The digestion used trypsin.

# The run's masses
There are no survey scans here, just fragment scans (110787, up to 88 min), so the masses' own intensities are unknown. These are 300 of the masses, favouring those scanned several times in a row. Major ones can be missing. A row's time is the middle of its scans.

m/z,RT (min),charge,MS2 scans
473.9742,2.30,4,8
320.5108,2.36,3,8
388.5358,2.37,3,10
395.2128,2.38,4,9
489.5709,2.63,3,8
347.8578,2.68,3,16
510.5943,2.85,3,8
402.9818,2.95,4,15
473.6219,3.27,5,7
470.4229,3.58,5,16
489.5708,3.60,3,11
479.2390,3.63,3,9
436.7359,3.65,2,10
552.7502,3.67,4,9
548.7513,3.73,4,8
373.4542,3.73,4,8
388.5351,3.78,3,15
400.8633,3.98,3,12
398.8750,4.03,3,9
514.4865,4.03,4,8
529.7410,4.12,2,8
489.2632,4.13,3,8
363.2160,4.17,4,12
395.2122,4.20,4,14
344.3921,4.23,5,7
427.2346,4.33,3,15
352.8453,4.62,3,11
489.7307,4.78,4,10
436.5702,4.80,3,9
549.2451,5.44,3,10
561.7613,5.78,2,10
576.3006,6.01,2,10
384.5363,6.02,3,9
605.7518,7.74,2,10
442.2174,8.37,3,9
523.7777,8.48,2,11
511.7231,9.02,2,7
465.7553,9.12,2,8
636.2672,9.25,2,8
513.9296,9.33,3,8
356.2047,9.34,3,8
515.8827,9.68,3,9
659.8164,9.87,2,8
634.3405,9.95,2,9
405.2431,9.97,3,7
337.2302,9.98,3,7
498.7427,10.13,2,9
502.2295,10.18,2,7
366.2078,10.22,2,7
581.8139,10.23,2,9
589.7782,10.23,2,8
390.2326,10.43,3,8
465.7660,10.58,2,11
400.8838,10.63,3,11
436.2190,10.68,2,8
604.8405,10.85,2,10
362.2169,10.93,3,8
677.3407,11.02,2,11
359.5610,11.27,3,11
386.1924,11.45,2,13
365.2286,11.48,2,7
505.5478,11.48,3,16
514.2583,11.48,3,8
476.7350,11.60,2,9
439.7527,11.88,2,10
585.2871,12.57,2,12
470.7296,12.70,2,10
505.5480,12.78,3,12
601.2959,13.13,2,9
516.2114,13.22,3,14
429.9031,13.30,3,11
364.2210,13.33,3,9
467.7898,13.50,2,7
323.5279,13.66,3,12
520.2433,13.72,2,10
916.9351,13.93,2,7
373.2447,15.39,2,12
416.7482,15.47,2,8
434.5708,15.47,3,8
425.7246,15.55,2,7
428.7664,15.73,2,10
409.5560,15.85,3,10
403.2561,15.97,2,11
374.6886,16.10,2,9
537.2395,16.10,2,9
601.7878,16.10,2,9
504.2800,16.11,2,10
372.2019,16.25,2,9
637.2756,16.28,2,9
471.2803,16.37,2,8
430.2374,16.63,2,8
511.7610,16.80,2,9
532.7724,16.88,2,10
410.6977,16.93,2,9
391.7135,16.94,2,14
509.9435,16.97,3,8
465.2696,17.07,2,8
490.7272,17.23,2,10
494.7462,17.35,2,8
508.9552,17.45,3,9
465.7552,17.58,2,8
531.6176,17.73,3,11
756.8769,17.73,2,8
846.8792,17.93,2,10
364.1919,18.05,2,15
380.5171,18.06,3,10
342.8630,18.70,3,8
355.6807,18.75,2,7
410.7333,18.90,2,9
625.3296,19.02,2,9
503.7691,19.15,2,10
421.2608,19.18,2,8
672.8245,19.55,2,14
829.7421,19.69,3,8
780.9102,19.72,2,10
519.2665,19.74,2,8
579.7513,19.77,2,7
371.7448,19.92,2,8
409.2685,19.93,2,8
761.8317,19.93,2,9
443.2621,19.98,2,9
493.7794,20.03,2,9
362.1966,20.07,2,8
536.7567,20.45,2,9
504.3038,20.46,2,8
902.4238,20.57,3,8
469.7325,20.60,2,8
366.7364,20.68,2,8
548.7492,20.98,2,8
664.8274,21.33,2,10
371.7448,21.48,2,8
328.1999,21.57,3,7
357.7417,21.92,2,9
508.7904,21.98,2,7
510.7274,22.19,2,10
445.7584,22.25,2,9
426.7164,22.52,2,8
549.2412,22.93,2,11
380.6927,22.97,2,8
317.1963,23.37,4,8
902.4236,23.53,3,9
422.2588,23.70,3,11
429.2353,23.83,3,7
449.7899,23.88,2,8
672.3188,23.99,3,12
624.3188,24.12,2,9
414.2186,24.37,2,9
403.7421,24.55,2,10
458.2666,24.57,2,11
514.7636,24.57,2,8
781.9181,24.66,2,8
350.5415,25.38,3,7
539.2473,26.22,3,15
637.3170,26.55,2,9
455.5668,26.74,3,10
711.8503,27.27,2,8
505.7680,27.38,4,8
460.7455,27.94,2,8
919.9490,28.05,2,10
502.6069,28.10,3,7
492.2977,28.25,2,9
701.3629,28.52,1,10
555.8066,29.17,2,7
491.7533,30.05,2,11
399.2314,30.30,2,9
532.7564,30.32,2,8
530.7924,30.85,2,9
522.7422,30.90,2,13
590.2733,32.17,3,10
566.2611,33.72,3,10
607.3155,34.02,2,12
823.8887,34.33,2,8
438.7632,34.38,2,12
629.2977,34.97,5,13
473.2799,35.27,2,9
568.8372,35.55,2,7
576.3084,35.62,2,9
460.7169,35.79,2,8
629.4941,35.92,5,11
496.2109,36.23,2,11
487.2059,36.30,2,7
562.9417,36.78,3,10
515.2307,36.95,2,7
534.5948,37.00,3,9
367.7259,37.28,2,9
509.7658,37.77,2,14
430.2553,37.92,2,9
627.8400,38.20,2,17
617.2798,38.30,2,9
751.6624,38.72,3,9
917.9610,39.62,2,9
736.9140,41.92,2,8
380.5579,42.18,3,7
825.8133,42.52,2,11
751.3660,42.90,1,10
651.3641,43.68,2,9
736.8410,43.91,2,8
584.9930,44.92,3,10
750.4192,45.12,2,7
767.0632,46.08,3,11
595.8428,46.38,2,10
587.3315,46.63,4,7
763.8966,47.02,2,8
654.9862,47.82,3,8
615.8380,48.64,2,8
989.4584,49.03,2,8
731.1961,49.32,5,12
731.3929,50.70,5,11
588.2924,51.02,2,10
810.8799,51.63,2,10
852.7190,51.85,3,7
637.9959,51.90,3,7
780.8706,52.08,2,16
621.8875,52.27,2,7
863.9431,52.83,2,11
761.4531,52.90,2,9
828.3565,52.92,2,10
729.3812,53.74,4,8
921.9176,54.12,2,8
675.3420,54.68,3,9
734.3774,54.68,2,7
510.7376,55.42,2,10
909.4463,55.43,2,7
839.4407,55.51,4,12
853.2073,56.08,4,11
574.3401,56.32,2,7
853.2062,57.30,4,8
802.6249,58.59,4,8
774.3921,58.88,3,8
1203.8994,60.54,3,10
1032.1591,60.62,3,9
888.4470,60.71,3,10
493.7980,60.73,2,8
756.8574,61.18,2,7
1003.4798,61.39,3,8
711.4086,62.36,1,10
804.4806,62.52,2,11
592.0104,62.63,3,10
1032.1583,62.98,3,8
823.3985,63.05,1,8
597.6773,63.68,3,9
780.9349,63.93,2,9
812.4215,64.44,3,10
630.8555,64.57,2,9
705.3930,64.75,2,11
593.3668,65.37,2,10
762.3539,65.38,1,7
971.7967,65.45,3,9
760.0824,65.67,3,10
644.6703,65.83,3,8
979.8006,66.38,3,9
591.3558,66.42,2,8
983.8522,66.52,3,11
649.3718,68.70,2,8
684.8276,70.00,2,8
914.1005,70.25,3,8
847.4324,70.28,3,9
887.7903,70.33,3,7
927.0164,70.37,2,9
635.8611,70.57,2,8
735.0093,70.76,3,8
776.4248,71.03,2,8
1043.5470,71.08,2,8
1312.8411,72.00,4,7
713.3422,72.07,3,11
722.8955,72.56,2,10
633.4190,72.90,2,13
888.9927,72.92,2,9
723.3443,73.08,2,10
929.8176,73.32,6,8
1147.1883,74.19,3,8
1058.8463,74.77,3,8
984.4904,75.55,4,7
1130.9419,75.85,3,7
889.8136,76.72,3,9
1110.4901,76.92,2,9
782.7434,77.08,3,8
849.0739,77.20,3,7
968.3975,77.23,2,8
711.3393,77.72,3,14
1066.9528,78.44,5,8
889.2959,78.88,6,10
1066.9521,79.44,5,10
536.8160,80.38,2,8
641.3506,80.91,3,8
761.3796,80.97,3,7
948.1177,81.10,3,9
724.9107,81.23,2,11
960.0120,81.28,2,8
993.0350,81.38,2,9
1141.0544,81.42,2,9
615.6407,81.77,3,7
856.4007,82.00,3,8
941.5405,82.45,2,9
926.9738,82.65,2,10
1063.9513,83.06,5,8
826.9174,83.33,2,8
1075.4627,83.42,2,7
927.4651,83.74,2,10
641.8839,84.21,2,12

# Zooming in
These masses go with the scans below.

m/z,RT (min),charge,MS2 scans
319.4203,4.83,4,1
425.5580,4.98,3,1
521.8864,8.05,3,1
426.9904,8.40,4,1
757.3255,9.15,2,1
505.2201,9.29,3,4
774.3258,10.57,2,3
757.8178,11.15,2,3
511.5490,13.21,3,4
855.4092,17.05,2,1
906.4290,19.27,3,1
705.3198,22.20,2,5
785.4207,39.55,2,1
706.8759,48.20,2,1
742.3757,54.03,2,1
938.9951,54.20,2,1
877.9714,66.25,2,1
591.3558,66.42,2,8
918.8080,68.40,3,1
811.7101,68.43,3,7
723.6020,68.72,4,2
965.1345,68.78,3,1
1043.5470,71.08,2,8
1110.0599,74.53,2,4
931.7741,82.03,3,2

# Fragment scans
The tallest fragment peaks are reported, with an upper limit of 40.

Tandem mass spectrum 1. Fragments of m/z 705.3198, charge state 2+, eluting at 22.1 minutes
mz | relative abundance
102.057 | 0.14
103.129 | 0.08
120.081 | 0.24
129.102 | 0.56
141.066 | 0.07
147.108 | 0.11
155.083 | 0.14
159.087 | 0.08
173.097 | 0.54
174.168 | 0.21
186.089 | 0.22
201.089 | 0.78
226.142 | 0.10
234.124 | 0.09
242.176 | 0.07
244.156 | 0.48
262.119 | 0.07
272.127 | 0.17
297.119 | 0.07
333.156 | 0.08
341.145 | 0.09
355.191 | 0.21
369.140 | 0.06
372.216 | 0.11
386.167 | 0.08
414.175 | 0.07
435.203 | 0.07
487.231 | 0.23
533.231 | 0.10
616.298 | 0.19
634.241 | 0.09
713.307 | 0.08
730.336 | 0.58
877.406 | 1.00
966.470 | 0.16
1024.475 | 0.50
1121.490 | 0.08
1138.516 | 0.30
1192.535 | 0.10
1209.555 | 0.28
Top hit: AEANFFNEDQPK (confidence 0.99)
Peaks accounted for: 877.406 (y7), 201.089 (b2), 730.336 (y6), 129.102 (y1-18), 1024.475 (y8), 1138.516 (y9), 1209.555 (y10), 120.081 (imm(F)), 186.089 (int. AN), 616.298 (y5), 272.127 (b3), 533.231 (b5), 1192.535 (y10-17), 341.145 (int. DQP), 234.124 (int. NF-28), 333.156 (int. ANF), 1121.490 (y9-17), 386.167 (b4), 713.307 (y6-17), 262.119 (int. NF), 369.140 (b4-17)

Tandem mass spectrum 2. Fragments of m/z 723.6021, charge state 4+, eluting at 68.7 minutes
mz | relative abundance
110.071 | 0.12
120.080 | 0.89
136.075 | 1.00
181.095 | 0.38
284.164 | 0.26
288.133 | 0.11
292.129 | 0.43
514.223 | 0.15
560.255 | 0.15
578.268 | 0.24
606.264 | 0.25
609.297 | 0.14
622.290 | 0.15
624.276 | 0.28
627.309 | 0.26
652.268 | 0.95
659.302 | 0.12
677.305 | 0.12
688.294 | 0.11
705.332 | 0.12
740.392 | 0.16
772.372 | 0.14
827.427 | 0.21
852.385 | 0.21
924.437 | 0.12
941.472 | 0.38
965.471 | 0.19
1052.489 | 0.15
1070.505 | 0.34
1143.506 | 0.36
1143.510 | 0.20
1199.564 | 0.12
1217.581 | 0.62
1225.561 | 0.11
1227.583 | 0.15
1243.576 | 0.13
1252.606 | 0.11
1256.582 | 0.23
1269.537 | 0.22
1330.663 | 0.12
Top hit: YQVGDHITGGDIFGTIFENSLLDDHK (confidence 0.90)
Peaks accounted for: 136.075 (imm(Y)), 120.080 (imm(F)), 1217.581 (y10), 292.129 (b2), 941.472 (y8), 1143.506 (b11), 1070.505 (y9), 627.309 (y5), 1256.582 (b12), 827.427 (y7), 740.392 (y6), 514.223 (y4), 609.297 (y10^2), 1330.663 (y11), 924.437 (y8-17), 1199.564 (y10-18), 110.071 (imm(H))

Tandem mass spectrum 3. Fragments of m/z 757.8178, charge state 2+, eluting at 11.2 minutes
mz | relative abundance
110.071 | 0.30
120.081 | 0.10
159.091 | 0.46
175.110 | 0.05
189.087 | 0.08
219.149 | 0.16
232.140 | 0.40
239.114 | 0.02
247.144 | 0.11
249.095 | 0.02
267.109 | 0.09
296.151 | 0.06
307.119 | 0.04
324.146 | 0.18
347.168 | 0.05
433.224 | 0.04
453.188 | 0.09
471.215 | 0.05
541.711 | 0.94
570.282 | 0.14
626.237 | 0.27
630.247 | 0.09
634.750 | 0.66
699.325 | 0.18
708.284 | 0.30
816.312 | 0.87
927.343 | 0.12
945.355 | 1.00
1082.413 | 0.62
Top hit: VFWHEGEN[Ammonia-loss]GEDGR (confidence 0.70)
Peaks accounted for: 945.355 (y9), 541.711 (y10^2), 816.312 (y8), 634.750 (y11^2), 1082.413 (y10), 159.091 (imm(W)), 232.140 (y2), 708.284 (y12^2), 110.071 (imm(H)), 626.237 (y11-17^2), 699.325 (b5), 324.146 (int. WH), 219.149 (a2), 570.282 (b4), 927.343 (y9-18), 247.144 (b2), 120.081 (imm(F)), 267.109 (int. HE), 630.247 (y6), 453.188 (int. WHE), 296.151 (int. WH-28), 347.168 (y3), 471.215 (int. FWH), 433.224 (b3), 239.114 (int. HE-28)

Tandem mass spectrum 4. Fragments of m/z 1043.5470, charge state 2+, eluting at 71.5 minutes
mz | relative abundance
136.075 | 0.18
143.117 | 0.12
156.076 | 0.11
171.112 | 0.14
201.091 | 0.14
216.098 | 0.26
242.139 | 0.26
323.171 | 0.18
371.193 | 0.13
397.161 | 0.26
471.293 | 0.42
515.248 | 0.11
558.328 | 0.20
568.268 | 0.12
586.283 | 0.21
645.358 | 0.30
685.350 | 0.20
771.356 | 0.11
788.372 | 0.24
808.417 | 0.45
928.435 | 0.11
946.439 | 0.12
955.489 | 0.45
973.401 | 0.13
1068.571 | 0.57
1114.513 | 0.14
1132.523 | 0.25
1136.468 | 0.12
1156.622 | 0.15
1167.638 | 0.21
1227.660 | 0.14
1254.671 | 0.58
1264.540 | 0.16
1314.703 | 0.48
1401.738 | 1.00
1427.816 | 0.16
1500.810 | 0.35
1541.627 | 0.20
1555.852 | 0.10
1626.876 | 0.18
Top hit: AVAESQVFSVLFYSSPNLK (confidence 0.99)
Peaks accounted for: 1401.738 (y12), 1254.671 (y11), 1068.571 (y9), 955.489 (y8), 808.417 (y7), 471.293 (y4), 1500.810 (y13), 645.358 (y6), 216.098 (int. SQ), 586.283 (b6), 1167.638 (y10), 685.350 (b7), 558.328 (y5), 136.075 (imm(Y)), 171.112 (b2), 371.193 (b4), 568.268 (b6-18), 143.117 (a2)

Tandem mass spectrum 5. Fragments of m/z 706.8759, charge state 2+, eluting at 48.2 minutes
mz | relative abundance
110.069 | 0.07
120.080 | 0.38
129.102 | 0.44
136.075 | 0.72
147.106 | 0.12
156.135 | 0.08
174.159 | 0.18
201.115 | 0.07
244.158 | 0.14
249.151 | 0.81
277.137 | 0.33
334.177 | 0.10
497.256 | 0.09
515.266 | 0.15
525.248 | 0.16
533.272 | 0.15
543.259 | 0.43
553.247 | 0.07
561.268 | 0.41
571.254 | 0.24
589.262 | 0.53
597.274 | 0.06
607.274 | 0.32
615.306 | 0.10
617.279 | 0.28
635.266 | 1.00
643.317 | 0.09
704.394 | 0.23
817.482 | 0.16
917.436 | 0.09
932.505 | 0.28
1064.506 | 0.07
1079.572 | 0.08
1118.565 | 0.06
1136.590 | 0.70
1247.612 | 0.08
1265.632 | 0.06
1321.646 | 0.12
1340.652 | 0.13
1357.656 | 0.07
Top hit: YLGFDLSTQQLK (confidence 0.90)
Peaks accounted for: 136.075 (imm(Y)), 1136.590 (y10), 129.102 (y1-18), 120.080 (imm(F)), 932.505 (y8), 704.394 (y6), 817.482 (y7), 334.177 (b3), 1079.572 (y9)

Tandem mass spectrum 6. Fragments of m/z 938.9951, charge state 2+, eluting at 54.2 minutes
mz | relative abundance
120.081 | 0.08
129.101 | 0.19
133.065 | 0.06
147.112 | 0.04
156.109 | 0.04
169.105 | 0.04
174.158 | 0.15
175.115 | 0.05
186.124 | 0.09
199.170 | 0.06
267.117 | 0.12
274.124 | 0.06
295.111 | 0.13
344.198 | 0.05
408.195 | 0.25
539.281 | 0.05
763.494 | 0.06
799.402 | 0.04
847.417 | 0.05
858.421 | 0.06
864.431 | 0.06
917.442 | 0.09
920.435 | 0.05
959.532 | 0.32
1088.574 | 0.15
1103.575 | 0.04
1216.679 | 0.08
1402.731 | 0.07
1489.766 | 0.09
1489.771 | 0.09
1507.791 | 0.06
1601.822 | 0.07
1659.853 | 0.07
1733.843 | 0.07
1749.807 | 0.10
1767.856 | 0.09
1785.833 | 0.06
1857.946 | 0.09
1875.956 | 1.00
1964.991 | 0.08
Top hit: CLGLSGEKEPEIFNAIR at M+1 (confidence 0.90)
Peaks accounted for: 1875.956 (p), 959.532 (y8), 1088.574 (y9), 1489.766 (y13), 917.442 (b9), 1216.679 (y10), 120.081 (imm(F)), 1402.731 (y12), 274.124 (b3)

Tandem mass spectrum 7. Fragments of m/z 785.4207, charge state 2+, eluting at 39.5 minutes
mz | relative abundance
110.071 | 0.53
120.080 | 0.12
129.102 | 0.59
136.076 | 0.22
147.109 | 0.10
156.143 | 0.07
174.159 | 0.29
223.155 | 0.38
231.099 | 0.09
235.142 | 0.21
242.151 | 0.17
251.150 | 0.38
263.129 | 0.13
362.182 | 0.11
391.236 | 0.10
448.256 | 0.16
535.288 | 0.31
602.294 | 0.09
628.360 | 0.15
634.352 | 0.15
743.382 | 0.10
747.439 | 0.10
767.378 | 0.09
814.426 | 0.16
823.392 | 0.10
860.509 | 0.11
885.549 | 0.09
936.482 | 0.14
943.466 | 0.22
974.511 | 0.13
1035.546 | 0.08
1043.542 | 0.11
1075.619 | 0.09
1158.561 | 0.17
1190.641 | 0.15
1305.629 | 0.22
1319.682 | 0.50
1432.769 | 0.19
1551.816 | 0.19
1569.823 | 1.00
Top hit: HLEDNTLLVSGPFK (confidence 0.99)
Peaks accounted for: 1569.823 (p), 129.102 (y1-18), 110.071 (imm(H)), 1319.682 (y12), 251.150 (b2), 223.155 (a2), 535.288 (y5), 1432.769 (y13), 448.256 (y4), 634.352 (y6), 1190.641 (y11), 936.482 (b8), 120.080 (imm(F)), 362.182 (b3-18), 823.392 (b7), 391.236 (y3), 747.439 (y7), 1075.619 (y10), 1035.546 (b9)

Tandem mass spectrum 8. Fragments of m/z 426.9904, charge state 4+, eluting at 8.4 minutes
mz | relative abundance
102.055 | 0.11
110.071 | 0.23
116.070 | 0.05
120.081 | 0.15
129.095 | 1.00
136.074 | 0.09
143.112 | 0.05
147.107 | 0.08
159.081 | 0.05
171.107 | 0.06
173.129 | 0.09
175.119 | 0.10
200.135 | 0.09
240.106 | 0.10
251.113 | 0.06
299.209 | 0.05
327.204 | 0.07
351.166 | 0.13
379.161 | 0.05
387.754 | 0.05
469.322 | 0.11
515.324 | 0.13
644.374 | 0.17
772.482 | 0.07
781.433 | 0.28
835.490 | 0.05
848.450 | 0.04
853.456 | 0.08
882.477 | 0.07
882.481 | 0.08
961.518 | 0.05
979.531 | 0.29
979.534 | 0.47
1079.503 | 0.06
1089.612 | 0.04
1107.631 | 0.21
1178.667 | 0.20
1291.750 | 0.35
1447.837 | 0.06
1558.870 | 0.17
Top hit: EQGVLAKPTHENIIR (confidence 0.99)
Peaks accounted for: 1291.750 (y11), 979.531 (y8), 781.433 (y6), 110.071 (imm(H)), 1107.631 (y9), 1178.667 (y10), 644.374 (y5), 1558.870 (y14-17), 102.055 (a1), 175.119 (y1), 882.481 (y7), 327.204 (int. KPT), 1447.837 (y13), 961.518 (y8-18), 1089.612 (y9-18)

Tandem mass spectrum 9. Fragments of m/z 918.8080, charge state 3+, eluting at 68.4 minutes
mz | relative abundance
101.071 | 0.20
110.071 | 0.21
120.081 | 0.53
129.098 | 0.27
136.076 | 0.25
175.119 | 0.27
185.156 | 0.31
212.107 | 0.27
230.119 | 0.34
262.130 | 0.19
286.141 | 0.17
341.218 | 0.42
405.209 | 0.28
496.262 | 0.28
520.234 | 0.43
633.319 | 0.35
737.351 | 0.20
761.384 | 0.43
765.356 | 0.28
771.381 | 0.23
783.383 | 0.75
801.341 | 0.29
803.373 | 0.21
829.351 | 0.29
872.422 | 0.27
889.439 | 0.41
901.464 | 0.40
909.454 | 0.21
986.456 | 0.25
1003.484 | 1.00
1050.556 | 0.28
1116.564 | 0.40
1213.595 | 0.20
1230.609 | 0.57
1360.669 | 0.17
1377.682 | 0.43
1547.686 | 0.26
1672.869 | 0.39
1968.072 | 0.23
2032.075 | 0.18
Top hit: IVQVNDNPIGIDVFNLNQQIDTER (confidence 0.99)
Peaks accounted for: 1003.484 (y8), 1230.609 (y10), 120.081 (imm(F)), 1377.682 (y11), 520.234 (y4), 761.384 (y6), 341.218 (b3), 889.439 (y7), 1116.564 (y9), 633.319 (y5), 1050.556 (b10), 405.209 (y3), 872.422 (y7-17), 175.119 (y1), 986.456 (y8-17), 1213.595 (y10-17), 101.071 (imm(Q)), 286.141 (int. GID)

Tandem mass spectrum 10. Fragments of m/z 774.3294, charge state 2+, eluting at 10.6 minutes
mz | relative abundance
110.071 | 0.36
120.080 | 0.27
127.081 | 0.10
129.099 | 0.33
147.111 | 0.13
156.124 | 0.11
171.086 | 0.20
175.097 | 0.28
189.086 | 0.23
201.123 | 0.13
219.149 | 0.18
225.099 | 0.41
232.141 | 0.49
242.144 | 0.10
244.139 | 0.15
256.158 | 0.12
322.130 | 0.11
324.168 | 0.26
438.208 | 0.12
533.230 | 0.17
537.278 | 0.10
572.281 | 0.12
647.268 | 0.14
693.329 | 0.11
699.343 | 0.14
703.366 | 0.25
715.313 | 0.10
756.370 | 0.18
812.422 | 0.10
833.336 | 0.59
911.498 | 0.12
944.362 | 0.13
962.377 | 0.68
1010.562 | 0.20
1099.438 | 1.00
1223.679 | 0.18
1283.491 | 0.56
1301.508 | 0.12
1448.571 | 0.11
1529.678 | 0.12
Top hit: VFW[Oxidation]HEGENGEDGR (confidence 0.90)
Peaks accounted for: 1099.438 (y10), 962.377 (y9), 833.336 (y8), 1283.491 (y11-18), 232.141 (y2), 110.071 (imm(H)), 120.080 (imm(F)), 219.149 (a2), 533.230 (y5), 647.268 (y6), 944.362 (y9-18), 1301.508 (y11), 1448.571 (y12), 715.313 (b5)

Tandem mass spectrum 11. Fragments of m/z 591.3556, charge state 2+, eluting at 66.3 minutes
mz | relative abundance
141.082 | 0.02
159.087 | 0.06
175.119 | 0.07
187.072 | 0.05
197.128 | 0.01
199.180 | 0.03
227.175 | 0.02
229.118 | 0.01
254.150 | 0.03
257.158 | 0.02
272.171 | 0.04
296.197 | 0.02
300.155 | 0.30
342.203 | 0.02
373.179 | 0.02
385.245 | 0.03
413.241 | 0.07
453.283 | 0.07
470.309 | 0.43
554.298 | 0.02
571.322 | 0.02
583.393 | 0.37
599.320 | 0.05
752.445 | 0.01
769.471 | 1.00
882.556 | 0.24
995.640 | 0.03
Top hit: ADLLWIPVVR (confidence 0.99)
Peaks accounted for: 769.471 (y6), 470.309 (y4), 583.393 (y5), 300.155 (b3), 882.556 (y7), 413.241 (b4), 453.283 (y4-17), 175.119 (y1), 187.072 (b2), 599.320 (b5), 385.245 (a4), 199.180 (int. LL-28), 995.640 (y8), 296.197 (int. PVV), 571.322 (a5), 257.158 (y2-17), 342.203 (int. DLL), 227.175 (int. LL), 197.128 (int. PV), 229.118 (int. DL), 752.445 (y6-17)

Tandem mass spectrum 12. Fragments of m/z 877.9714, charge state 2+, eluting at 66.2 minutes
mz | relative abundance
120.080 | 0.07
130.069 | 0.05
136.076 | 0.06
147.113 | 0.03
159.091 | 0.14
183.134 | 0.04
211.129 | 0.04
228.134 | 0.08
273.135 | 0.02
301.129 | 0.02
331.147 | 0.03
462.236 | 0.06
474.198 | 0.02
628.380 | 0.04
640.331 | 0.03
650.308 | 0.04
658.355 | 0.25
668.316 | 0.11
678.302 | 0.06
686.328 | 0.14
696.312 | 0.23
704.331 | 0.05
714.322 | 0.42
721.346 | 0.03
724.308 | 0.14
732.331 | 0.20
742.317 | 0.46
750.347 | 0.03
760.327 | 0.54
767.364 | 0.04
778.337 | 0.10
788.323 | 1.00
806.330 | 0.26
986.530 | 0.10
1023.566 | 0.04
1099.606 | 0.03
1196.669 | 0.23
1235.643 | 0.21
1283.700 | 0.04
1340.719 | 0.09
Top hit: LNWGSPLSQLPVWEK at M+1 (confidence 0.99)
Peaks accounted for: 658.355 (y5), 1196.669 (y10), 159.091 (imm(W)), 986.530 (y8), 1340.719 (y12), 228.134 (b2), 462.236 (y3), 1283.700 (y11), 147.113 (y1), 1099.606 (y9)

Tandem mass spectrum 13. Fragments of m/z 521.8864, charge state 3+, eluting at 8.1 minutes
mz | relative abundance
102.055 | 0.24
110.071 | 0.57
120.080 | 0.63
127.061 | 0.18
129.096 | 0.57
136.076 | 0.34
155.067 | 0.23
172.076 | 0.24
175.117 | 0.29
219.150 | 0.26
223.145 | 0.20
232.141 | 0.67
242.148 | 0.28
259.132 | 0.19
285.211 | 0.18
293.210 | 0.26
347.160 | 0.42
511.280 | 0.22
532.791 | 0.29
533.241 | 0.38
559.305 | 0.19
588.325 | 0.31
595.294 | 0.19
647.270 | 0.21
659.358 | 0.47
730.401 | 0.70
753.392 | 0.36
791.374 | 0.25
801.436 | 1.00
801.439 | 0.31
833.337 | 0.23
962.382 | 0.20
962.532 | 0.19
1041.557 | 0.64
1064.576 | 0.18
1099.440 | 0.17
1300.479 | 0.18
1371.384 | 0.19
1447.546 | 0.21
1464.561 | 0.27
Against scan 10, this peptide measures about 15.99 Da heavier. The peaks in common include scan 10's y2, y5, y6, y8, y9 and y10. Moved by the same mass: that scan's y12 to 1464.561.
Top hit: VFW[Dioxidation]HEGENGEDGR (confidence 0.85)
Peaks accounted for: 232.141 (y2), 120.080 (imm(F)), 110.071 (imm(H)), 533.241 (y5), 175.117 (y1), 1464.561 (y12), 219.150 (a2), 102.055 (imm(E)), 833.337 (y8), 647.270 (y6), 1447.546 (y12-17), 962.382 (y9), 1300.479 (y11-17), 1099.440 (y10)

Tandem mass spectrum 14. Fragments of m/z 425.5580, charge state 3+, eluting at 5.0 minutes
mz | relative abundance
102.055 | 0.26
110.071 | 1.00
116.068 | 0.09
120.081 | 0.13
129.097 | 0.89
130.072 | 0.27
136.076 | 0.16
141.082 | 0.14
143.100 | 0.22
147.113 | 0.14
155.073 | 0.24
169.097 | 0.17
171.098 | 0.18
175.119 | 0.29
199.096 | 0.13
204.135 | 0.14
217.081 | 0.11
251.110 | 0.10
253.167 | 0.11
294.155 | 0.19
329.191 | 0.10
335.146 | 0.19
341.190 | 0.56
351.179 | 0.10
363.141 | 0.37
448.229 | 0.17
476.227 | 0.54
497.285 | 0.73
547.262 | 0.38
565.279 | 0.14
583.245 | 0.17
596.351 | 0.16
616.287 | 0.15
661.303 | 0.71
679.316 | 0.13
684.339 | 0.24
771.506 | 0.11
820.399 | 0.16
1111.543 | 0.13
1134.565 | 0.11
Top hit: EGGHLANVGVHGK (confidence 0.99)
Peaks accounted for: 110.071 (imm(H)), 497.285 (y5), 661.303 (b7-18), 341.190 (y3), 476.227 (b5-18), 547.262 (b6-18), 363.141 (b4-18), 102.055 (a1), 294.155 (int. GVH), 171.098 (y3^2), 596.351 (y6), 147.113 (y1), 204.135 (y2), 565.279 (b6), 679.316 (b7), 351.179 (int. GVHG)

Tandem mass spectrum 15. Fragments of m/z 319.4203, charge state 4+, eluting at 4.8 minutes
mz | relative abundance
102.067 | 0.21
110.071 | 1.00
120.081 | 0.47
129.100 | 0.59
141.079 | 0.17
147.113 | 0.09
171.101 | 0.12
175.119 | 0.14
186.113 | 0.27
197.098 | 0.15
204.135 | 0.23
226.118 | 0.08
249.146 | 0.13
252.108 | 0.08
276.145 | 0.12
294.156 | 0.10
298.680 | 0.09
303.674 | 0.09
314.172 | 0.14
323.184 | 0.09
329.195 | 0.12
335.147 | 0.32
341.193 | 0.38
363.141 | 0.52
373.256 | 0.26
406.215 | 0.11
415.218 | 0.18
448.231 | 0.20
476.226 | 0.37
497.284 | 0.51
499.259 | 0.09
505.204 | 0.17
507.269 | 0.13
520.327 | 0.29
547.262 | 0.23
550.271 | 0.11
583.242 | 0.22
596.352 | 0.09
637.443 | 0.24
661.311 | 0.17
Same neutral mass as scan 14, at another charge and at about the same time. Recurring here: scan 14's y1, y2, y3, y3^2, y5 and y6.
Top hit: EGGHLANVGVHGK (confidence 0.90)
Peaks accounted for: 110.071 (imm(H)), 363.141 (b4-18), 497.284 (y5), 341.193 (y3), 476.226 (b5-18), 204.135 (y2), 547.262 (b6-18), 661.311 (b7-18), 249.146 (y5^2), 171.101 (y3^2), 294.156 (int. GVH), 323.184 (y3-18), 298.680 (y6^2), 147.113 (y1), 596.352 (y6), 252.108 (int. GGH)

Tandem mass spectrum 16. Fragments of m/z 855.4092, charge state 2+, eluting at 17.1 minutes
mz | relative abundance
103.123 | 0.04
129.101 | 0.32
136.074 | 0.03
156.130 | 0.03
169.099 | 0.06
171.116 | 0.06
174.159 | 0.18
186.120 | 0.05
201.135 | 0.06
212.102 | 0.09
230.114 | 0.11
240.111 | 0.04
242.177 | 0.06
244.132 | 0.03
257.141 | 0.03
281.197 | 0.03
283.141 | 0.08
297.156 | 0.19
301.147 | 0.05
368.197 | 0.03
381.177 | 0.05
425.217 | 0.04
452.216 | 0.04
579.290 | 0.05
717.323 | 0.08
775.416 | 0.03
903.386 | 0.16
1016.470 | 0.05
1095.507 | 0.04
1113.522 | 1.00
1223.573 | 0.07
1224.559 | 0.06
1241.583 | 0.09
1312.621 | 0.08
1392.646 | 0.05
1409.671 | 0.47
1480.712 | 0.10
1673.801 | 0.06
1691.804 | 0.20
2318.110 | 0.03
Top hit: QTAPAQPIGEYEYSR (confidence 0.99)
Peaks accounted for: 1113.522 (y9), 1409.671 (y12), 297.156 (int. PAQ), 903.386 (y7), 230.114 (b2), 1480.712 (y13), 212.102 (b2-18), 1241.583 (y10), 283.141 (b3-18), 717.323 (y5), 1312.621 (y11), 1223.573 (y10-18), 1224.559 (y10-17), 169.099 (int. AP), 1016.470 (y8), 381.177 (b4-17), 579.290 (b6-18), 1392.646 (y12-17), 1095.507 (y9-18), 425.217 (y3), 452.216 (b5-17), 368.197 (int. APAQ), 136.074 (imm(Y))

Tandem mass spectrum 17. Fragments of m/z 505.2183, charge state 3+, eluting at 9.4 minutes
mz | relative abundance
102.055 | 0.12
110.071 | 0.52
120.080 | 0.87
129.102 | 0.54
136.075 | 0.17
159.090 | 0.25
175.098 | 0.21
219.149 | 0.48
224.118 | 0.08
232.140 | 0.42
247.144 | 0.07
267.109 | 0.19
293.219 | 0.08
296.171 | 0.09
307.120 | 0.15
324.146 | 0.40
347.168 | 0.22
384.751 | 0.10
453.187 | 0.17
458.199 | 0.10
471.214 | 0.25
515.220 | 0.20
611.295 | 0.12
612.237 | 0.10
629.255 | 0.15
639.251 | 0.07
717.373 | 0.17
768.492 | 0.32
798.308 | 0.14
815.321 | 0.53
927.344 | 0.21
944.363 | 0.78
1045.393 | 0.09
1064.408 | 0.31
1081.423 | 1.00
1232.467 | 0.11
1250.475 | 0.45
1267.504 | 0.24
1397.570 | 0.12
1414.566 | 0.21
Relative to scan 10, the neutral mass is about 34.01 Da lighter. Recurring here: scan 10's y2. Moved by the same mass: scan 10's y11 to 1267.504, y12 to 1414.566.
Top hit: VFWHEGENGE[Dehydrated]DGR (confidence 0.80); alternatively VFWHEGENGED[Dehydrated]GR (confidence 0.10)
Peaks accounted for, taking the likeliest candidate: 1081.423 (y10), 120.080 (imm(F)), 944.363 (y9), 815.321 (y8), 110.071 (imm(H)), 219.149 (a2), 1250.475 (y11-17), 232.140 (y2), 324.146 (int. WH), 1064.408 (y10-17), 159.090 (imm(W)), 471.214 (int. FWH), 1267.504 (y11), 347.168 (y3), 1414.566 (y12), 927.344 (y9-17), 515.220 (y5), 267.109 (int. HE), 453.187 (int. WHE), 629.255 (y6), 798.308 (y8-17), 1397.570 (y12-17), 102.055 (imm(E)), 612.237 (y6-17), 458.199 (y4), 247.144 (b2)

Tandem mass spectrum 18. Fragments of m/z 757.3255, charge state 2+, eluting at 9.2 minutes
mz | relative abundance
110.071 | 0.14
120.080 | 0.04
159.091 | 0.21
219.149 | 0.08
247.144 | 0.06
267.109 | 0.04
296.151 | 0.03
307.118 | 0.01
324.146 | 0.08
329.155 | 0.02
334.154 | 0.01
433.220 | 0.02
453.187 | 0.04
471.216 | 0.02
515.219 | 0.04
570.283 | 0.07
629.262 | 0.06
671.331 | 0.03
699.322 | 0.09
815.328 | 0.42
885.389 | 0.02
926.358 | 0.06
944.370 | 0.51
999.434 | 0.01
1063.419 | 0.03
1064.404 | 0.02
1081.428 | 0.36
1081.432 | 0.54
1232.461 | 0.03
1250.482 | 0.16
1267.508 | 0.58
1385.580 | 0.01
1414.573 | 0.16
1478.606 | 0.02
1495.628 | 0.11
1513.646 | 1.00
Top hit: VFWHEGENGED[Dehydrated]GR (confidence 0.80)
Peaks accounted for: 1513.646 (p), 1267.508 (y11), 944.370 (y9), 815.328 (y8), 1081.428 (y10), 159.091 (imm(W)), 1414.573 (y12), 1250.482 (y11-17), 110.071 (imm(H)), 699.322 (b5), 324.146 (int. WH), 219.149 (a2), 570.283 (b4), 629.262 (y6), 926.358 (y9-18), 247.144 (b2), 515.219 (y5), 120.080 (imm(F)), 267.109 (int. HE), 453.187 (int. WHE), 1063.419 (y10-18), 671.331 (a5), 296.151 (int. WH-28), 329.155 (y3), 471.216 (int. FWH), 1064.404 (y10-17), 885.389 (b7), 433.220 (b3), 999.434 (b8), 334.154 (int. FW)

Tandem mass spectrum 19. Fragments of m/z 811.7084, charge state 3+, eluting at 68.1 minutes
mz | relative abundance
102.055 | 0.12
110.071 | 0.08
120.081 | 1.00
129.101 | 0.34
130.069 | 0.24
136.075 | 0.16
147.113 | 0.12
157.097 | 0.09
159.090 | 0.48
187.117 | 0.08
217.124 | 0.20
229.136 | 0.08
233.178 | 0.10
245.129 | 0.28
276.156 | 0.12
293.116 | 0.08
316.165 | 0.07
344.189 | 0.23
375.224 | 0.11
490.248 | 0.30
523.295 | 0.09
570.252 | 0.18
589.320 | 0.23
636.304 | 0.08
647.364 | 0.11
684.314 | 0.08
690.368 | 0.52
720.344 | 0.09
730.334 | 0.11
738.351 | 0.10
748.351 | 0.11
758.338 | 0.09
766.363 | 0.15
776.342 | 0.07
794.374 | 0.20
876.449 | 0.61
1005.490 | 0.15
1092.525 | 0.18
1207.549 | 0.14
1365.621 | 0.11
Top hit: GVFPFVYEEGTDSEWTVDVEK (confidence 0.99)
Peaks accounted for: 120.081 (imm(F)), 876.449 (y7), 690.368 (y6), 159.090 (imm(W)), 129.101 (a2), 490.248 (y4), 245.129 (int. FP), 130.069 (y2-17^2), 589.320 (y5), 1092.525 (y9), 136.075 (imm(Y)), 1005.490 (y8), 1207.549 (y10), 147.113 (y1), 276.156 (y2), 102.055 (imm(E)), 375.224 (y3), 1365.621 (y12), 157.097 (b2), 293.116 (int. YE), 636.304 (int. PFVYE)

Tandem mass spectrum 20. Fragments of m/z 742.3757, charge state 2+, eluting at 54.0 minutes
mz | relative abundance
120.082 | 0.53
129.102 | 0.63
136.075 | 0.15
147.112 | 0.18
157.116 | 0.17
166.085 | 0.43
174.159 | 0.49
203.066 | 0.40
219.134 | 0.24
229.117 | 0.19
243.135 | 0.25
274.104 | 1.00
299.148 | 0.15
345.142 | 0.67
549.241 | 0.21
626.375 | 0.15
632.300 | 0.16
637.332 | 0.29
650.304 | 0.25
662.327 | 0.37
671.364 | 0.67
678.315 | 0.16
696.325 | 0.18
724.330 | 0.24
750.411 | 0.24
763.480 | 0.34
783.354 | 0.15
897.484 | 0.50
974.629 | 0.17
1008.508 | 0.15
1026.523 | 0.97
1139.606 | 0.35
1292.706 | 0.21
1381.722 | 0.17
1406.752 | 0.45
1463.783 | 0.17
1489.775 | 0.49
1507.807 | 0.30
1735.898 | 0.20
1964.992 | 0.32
Top hit: SDAAIEFINNYVK (confidence 0.99)
Peaks accounted for: 274.104 (b3), 1026.523 (y8), 345.142 (b4), 129.102 (y1-18), 120.082 (imm(F)), 897.484 (y7), 203.066 (b2), 1139.606 (y9), 637.332 (y5), 243.135 (int. IE), 750.411 (y6), 147.112 (y1), 136.075 (imm(Y)), 1008.508 (y8-18)

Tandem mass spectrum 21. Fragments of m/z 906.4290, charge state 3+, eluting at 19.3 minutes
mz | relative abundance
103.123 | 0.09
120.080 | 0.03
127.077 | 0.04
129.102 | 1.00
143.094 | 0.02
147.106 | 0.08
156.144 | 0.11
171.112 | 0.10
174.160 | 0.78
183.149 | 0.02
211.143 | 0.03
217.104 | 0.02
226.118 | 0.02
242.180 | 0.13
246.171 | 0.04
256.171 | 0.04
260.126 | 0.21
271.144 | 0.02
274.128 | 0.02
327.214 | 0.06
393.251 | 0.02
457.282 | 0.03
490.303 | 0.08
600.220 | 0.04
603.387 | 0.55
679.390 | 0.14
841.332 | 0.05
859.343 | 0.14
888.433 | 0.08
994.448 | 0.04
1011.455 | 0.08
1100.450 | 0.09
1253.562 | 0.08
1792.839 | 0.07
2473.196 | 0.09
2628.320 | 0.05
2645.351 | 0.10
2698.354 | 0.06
Top hit: no peptide assigned

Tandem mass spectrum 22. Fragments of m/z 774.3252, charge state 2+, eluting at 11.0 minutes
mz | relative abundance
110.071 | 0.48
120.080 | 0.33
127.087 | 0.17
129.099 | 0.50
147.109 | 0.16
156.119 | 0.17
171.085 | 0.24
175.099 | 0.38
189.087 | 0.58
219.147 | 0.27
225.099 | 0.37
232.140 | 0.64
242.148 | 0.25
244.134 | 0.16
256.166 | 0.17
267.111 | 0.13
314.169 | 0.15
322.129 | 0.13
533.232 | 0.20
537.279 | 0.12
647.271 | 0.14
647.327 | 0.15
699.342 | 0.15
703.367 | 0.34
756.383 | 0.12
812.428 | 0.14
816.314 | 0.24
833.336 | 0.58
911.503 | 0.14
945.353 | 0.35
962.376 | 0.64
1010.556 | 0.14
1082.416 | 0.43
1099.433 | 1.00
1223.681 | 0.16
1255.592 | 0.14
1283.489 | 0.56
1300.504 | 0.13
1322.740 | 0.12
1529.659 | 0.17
The same precursor as scan 10 and at about the same time. The peaks in common include that scan's y2, y5, y6, y8, y9 and y10.
Top hit: VFW[Oxidation]HEGENGEDGR (confidence 0.70)
Peaks accounted for: 1099.433 (y10), 232.140 (y2), 962.376 (y9), 833.336 (y8), 1283.489 (y11-18), 110.071 (imm(H)), 1082.416 (y10-17), 945.353 (y9-17), 120.080 (imm(F)), 219.147 (a2), 816.314 (y8-17), 533.232 (y5), 647.271 (y6)

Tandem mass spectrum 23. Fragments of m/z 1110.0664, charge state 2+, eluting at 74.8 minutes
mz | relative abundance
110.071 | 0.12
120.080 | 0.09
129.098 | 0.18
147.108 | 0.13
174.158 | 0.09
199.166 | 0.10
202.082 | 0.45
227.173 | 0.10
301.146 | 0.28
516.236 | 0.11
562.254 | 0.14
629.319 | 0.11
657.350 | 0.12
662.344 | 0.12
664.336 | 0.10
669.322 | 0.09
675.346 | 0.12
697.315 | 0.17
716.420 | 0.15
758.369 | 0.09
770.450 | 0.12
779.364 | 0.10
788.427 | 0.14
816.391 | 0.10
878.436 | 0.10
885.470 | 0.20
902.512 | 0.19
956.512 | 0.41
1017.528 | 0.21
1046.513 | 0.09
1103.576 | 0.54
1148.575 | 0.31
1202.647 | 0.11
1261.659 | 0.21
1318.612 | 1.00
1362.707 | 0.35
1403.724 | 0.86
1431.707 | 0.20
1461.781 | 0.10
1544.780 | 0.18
Top hit: LLSEGEEVTLMDWGNAIITK (confidence 0.90)
Peaks accounted for: 1362.707 (y12), 1148.575 (y10), 1017.528 (y9), 1261.659 (y11), 885.470 (y8-17), 902.512 (y8), 716.420 (y7), 629.319 (b6), 1461.781 (y13), 227.173 (b2), 758.369 (b7)
Likely co-fragmented peptide: DLSM[Oxidation]VILLPDSIEDESTGLR (2+), giving 562.254 (b5), 662.344 (y6), 788.427 (b7), 1318.612 (y12), 1544.780 (y14)

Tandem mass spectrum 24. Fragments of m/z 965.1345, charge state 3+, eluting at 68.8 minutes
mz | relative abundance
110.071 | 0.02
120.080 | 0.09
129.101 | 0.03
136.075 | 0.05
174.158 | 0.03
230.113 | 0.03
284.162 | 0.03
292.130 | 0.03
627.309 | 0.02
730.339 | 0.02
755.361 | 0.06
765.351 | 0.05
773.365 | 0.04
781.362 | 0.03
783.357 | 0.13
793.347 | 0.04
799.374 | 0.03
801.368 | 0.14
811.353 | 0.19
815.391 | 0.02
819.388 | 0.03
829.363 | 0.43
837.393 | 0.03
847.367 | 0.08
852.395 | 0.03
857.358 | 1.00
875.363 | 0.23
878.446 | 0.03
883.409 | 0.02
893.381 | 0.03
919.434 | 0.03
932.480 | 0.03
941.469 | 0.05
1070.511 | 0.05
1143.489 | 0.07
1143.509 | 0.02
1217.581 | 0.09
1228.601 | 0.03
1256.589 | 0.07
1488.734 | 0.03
Top hit: YQVGDHITGGDIFGTIFENSLLDDHK at M+2 (confidence 0.90)
Peaks accounted for: 1217.581 (y10), 120.080 (imm(F)), 1256.589 (b12), 941.469 (y8), 1070.511 (y9), 136.075 (imm(Y)), 129.101 (y1-18), 292.130 (b2), 1488.734 (y13), 1228.601 (a12), 781.362 (b15^2), 627.309 (y5), 1143.509 (b11), 110.071 (imm(H))

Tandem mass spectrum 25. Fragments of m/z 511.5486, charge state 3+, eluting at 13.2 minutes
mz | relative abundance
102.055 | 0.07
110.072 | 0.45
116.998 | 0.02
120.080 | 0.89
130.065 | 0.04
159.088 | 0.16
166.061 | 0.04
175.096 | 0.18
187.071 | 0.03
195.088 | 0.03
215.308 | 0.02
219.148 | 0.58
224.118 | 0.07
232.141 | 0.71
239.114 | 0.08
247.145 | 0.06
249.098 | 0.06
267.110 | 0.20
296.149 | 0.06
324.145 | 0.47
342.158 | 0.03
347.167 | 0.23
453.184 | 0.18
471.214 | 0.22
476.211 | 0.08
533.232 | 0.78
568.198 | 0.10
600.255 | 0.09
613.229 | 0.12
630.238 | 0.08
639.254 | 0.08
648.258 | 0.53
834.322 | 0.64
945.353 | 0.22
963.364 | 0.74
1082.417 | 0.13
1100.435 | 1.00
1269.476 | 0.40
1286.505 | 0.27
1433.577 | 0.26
Relative to scan 10, the neutral mass is about 15.02 Da lighter. Shared peaks include scan 10's y2 and y5. Shifted by that mass: scan 10's y11 to 1286.505, y12 to 1433.577.
Top hit: VFWHEGEN[Deamidated]GEDGR (confidence 0.99)
Peaks accounted for: 1100.435 (y10), 120.080 (imm(F)), 533.232 (y5), 963.364 (y9), 232.141 (y2), 834.322 (y8), 219.148 (a2), 648.258 (y6), 324.145 (int. WH), 110.072 (imm(H)), 1269.476 (y11-17), 1286.505 (y11), 1433.577 (y12), 347.167 (y3), 945.353 (y9-18), 471.214 (int. FWH), 267.110 (int. HE), 1082.417 (y10-18), 600.255 (int. FWHE), 239.114 (int. HE-28), 476.211 (y4), 102.055 (imm(E)), 249.098 (int. HE-18), 247.145 (b2), 296.149 (int. WH-28), 187.071 (int. EG)

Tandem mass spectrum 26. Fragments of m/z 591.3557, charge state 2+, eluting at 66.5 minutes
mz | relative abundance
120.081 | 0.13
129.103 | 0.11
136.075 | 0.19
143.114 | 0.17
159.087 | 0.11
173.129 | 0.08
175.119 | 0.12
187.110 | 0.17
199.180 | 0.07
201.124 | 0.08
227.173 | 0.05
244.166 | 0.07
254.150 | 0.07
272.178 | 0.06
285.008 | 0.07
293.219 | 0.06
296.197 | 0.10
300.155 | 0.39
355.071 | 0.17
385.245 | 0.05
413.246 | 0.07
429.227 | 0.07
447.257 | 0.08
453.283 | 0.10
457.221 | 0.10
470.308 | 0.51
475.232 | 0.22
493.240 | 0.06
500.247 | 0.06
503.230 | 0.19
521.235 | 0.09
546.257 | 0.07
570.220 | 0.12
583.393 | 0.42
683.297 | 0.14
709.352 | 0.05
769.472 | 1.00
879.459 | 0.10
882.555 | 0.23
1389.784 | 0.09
Same precursor as scan 11 and at about the same time. Recurring here: that scan's b3, y1, y4, y5, y6 and y7.
Top hit: ADLLWIPVVR (confidence 0.99)
Peaks accounted for: 769.472 (y6), 470.308 (y4), 583.393 (y5), 300.155 (b3), 882.555 (y7), 175.119 (y1), 453.283 (y4-17), 296.197 (int. PVV), 385.245 (y6^2)

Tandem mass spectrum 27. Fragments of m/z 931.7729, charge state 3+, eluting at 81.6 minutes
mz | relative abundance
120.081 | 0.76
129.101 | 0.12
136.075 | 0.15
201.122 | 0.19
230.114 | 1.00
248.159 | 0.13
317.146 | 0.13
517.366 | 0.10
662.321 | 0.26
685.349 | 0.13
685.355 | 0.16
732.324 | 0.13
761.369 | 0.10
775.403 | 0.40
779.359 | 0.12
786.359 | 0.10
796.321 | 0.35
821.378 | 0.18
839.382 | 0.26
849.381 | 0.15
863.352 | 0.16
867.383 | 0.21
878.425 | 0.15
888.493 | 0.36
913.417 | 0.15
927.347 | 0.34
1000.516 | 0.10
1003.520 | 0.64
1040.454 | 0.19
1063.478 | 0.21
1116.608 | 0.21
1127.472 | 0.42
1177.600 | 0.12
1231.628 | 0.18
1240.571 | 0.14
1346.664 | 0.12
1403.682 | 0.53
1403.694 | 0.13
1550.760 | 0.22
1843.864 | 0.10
Top hit: RTEFQLLDIDDGFLSLM[Oxidation]TMDGETK at M+2 (confidence 0.45); alternatively RTEFQLLDIDDGFLSLMTM[Oxidation]DGETK at M+2 (confidence 0.45)
Peaks accounted for, taking the likeliest candidate: 120.081 (imm(F)), 1003.520 (b8), 1403.682 (b12), 775.403 (b6), 888.493 (b7), 662.321 (b5), 1550.760 (b13), 1116.608 (b9), 1231.628 (b10), 248.159 (y2), 129.101 (y1-18), 1346.664 (b11)

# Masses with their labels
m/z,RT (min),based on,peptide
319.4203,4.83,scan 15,EGGHLANVGVHGK
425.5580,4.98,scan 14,EGGHLANVGVHGK
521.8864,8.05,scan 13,VFW[Dioxidation]HEGENGEDGR
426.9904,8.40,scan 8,EQGVLAKPTHENIIR
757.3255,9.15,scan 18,VFWHEGENGED[Dehydrated]GR (uncertain)
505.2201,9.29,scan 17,VFWHEGENGE[Dehydrated]DGR (site uncertain)
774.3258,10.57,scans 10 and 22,VFW[Oxidation]HEGENGEDGR
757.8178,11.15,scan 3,VFWHEGEN[Ammonia-loss]GEDGR (uncertain)
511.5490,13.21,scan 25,VFWHEGEN[Deamidated]GEDGR
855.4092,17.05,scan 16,QTAPAQPIGEYEYSR
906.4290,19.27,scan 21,not assigned
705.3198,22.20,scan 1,AEANFFNEDQPK
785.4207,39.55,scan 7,HLEDNTLLVSGPFK
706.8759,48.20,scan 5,YLGFDLSTQQLK
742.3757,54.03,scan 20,SDAAIEFINNYVK
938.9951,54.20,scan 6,CLGLSGEKEPEIFNAIR at M+1
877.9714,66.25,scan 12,LNWGSPLSQLPVWEK at M+1
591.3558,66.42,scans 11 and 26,ADLLWIPVVR
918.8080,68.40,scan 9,IVQVNDNPIGIDVFNLNQQIDTER
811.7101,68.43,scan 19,GVFPFVYEEGTDSEWTVDVEK
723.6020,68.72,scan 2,YQVGDHITGGDIFGTIFENSLLDDHK
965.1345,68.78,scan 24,YQVGDHITGGDIFGTIFENSLLDDHK at M+2
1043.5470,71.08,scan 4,AVAESQVFSVLFYSSPNLK
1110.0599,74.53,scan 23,LLSEGEEVTLMDWGNAIITK
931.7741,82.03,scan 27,RTEFQLLDIDDGFLSLM[Oxidation]TMDGETK at M+2 (site uncertain)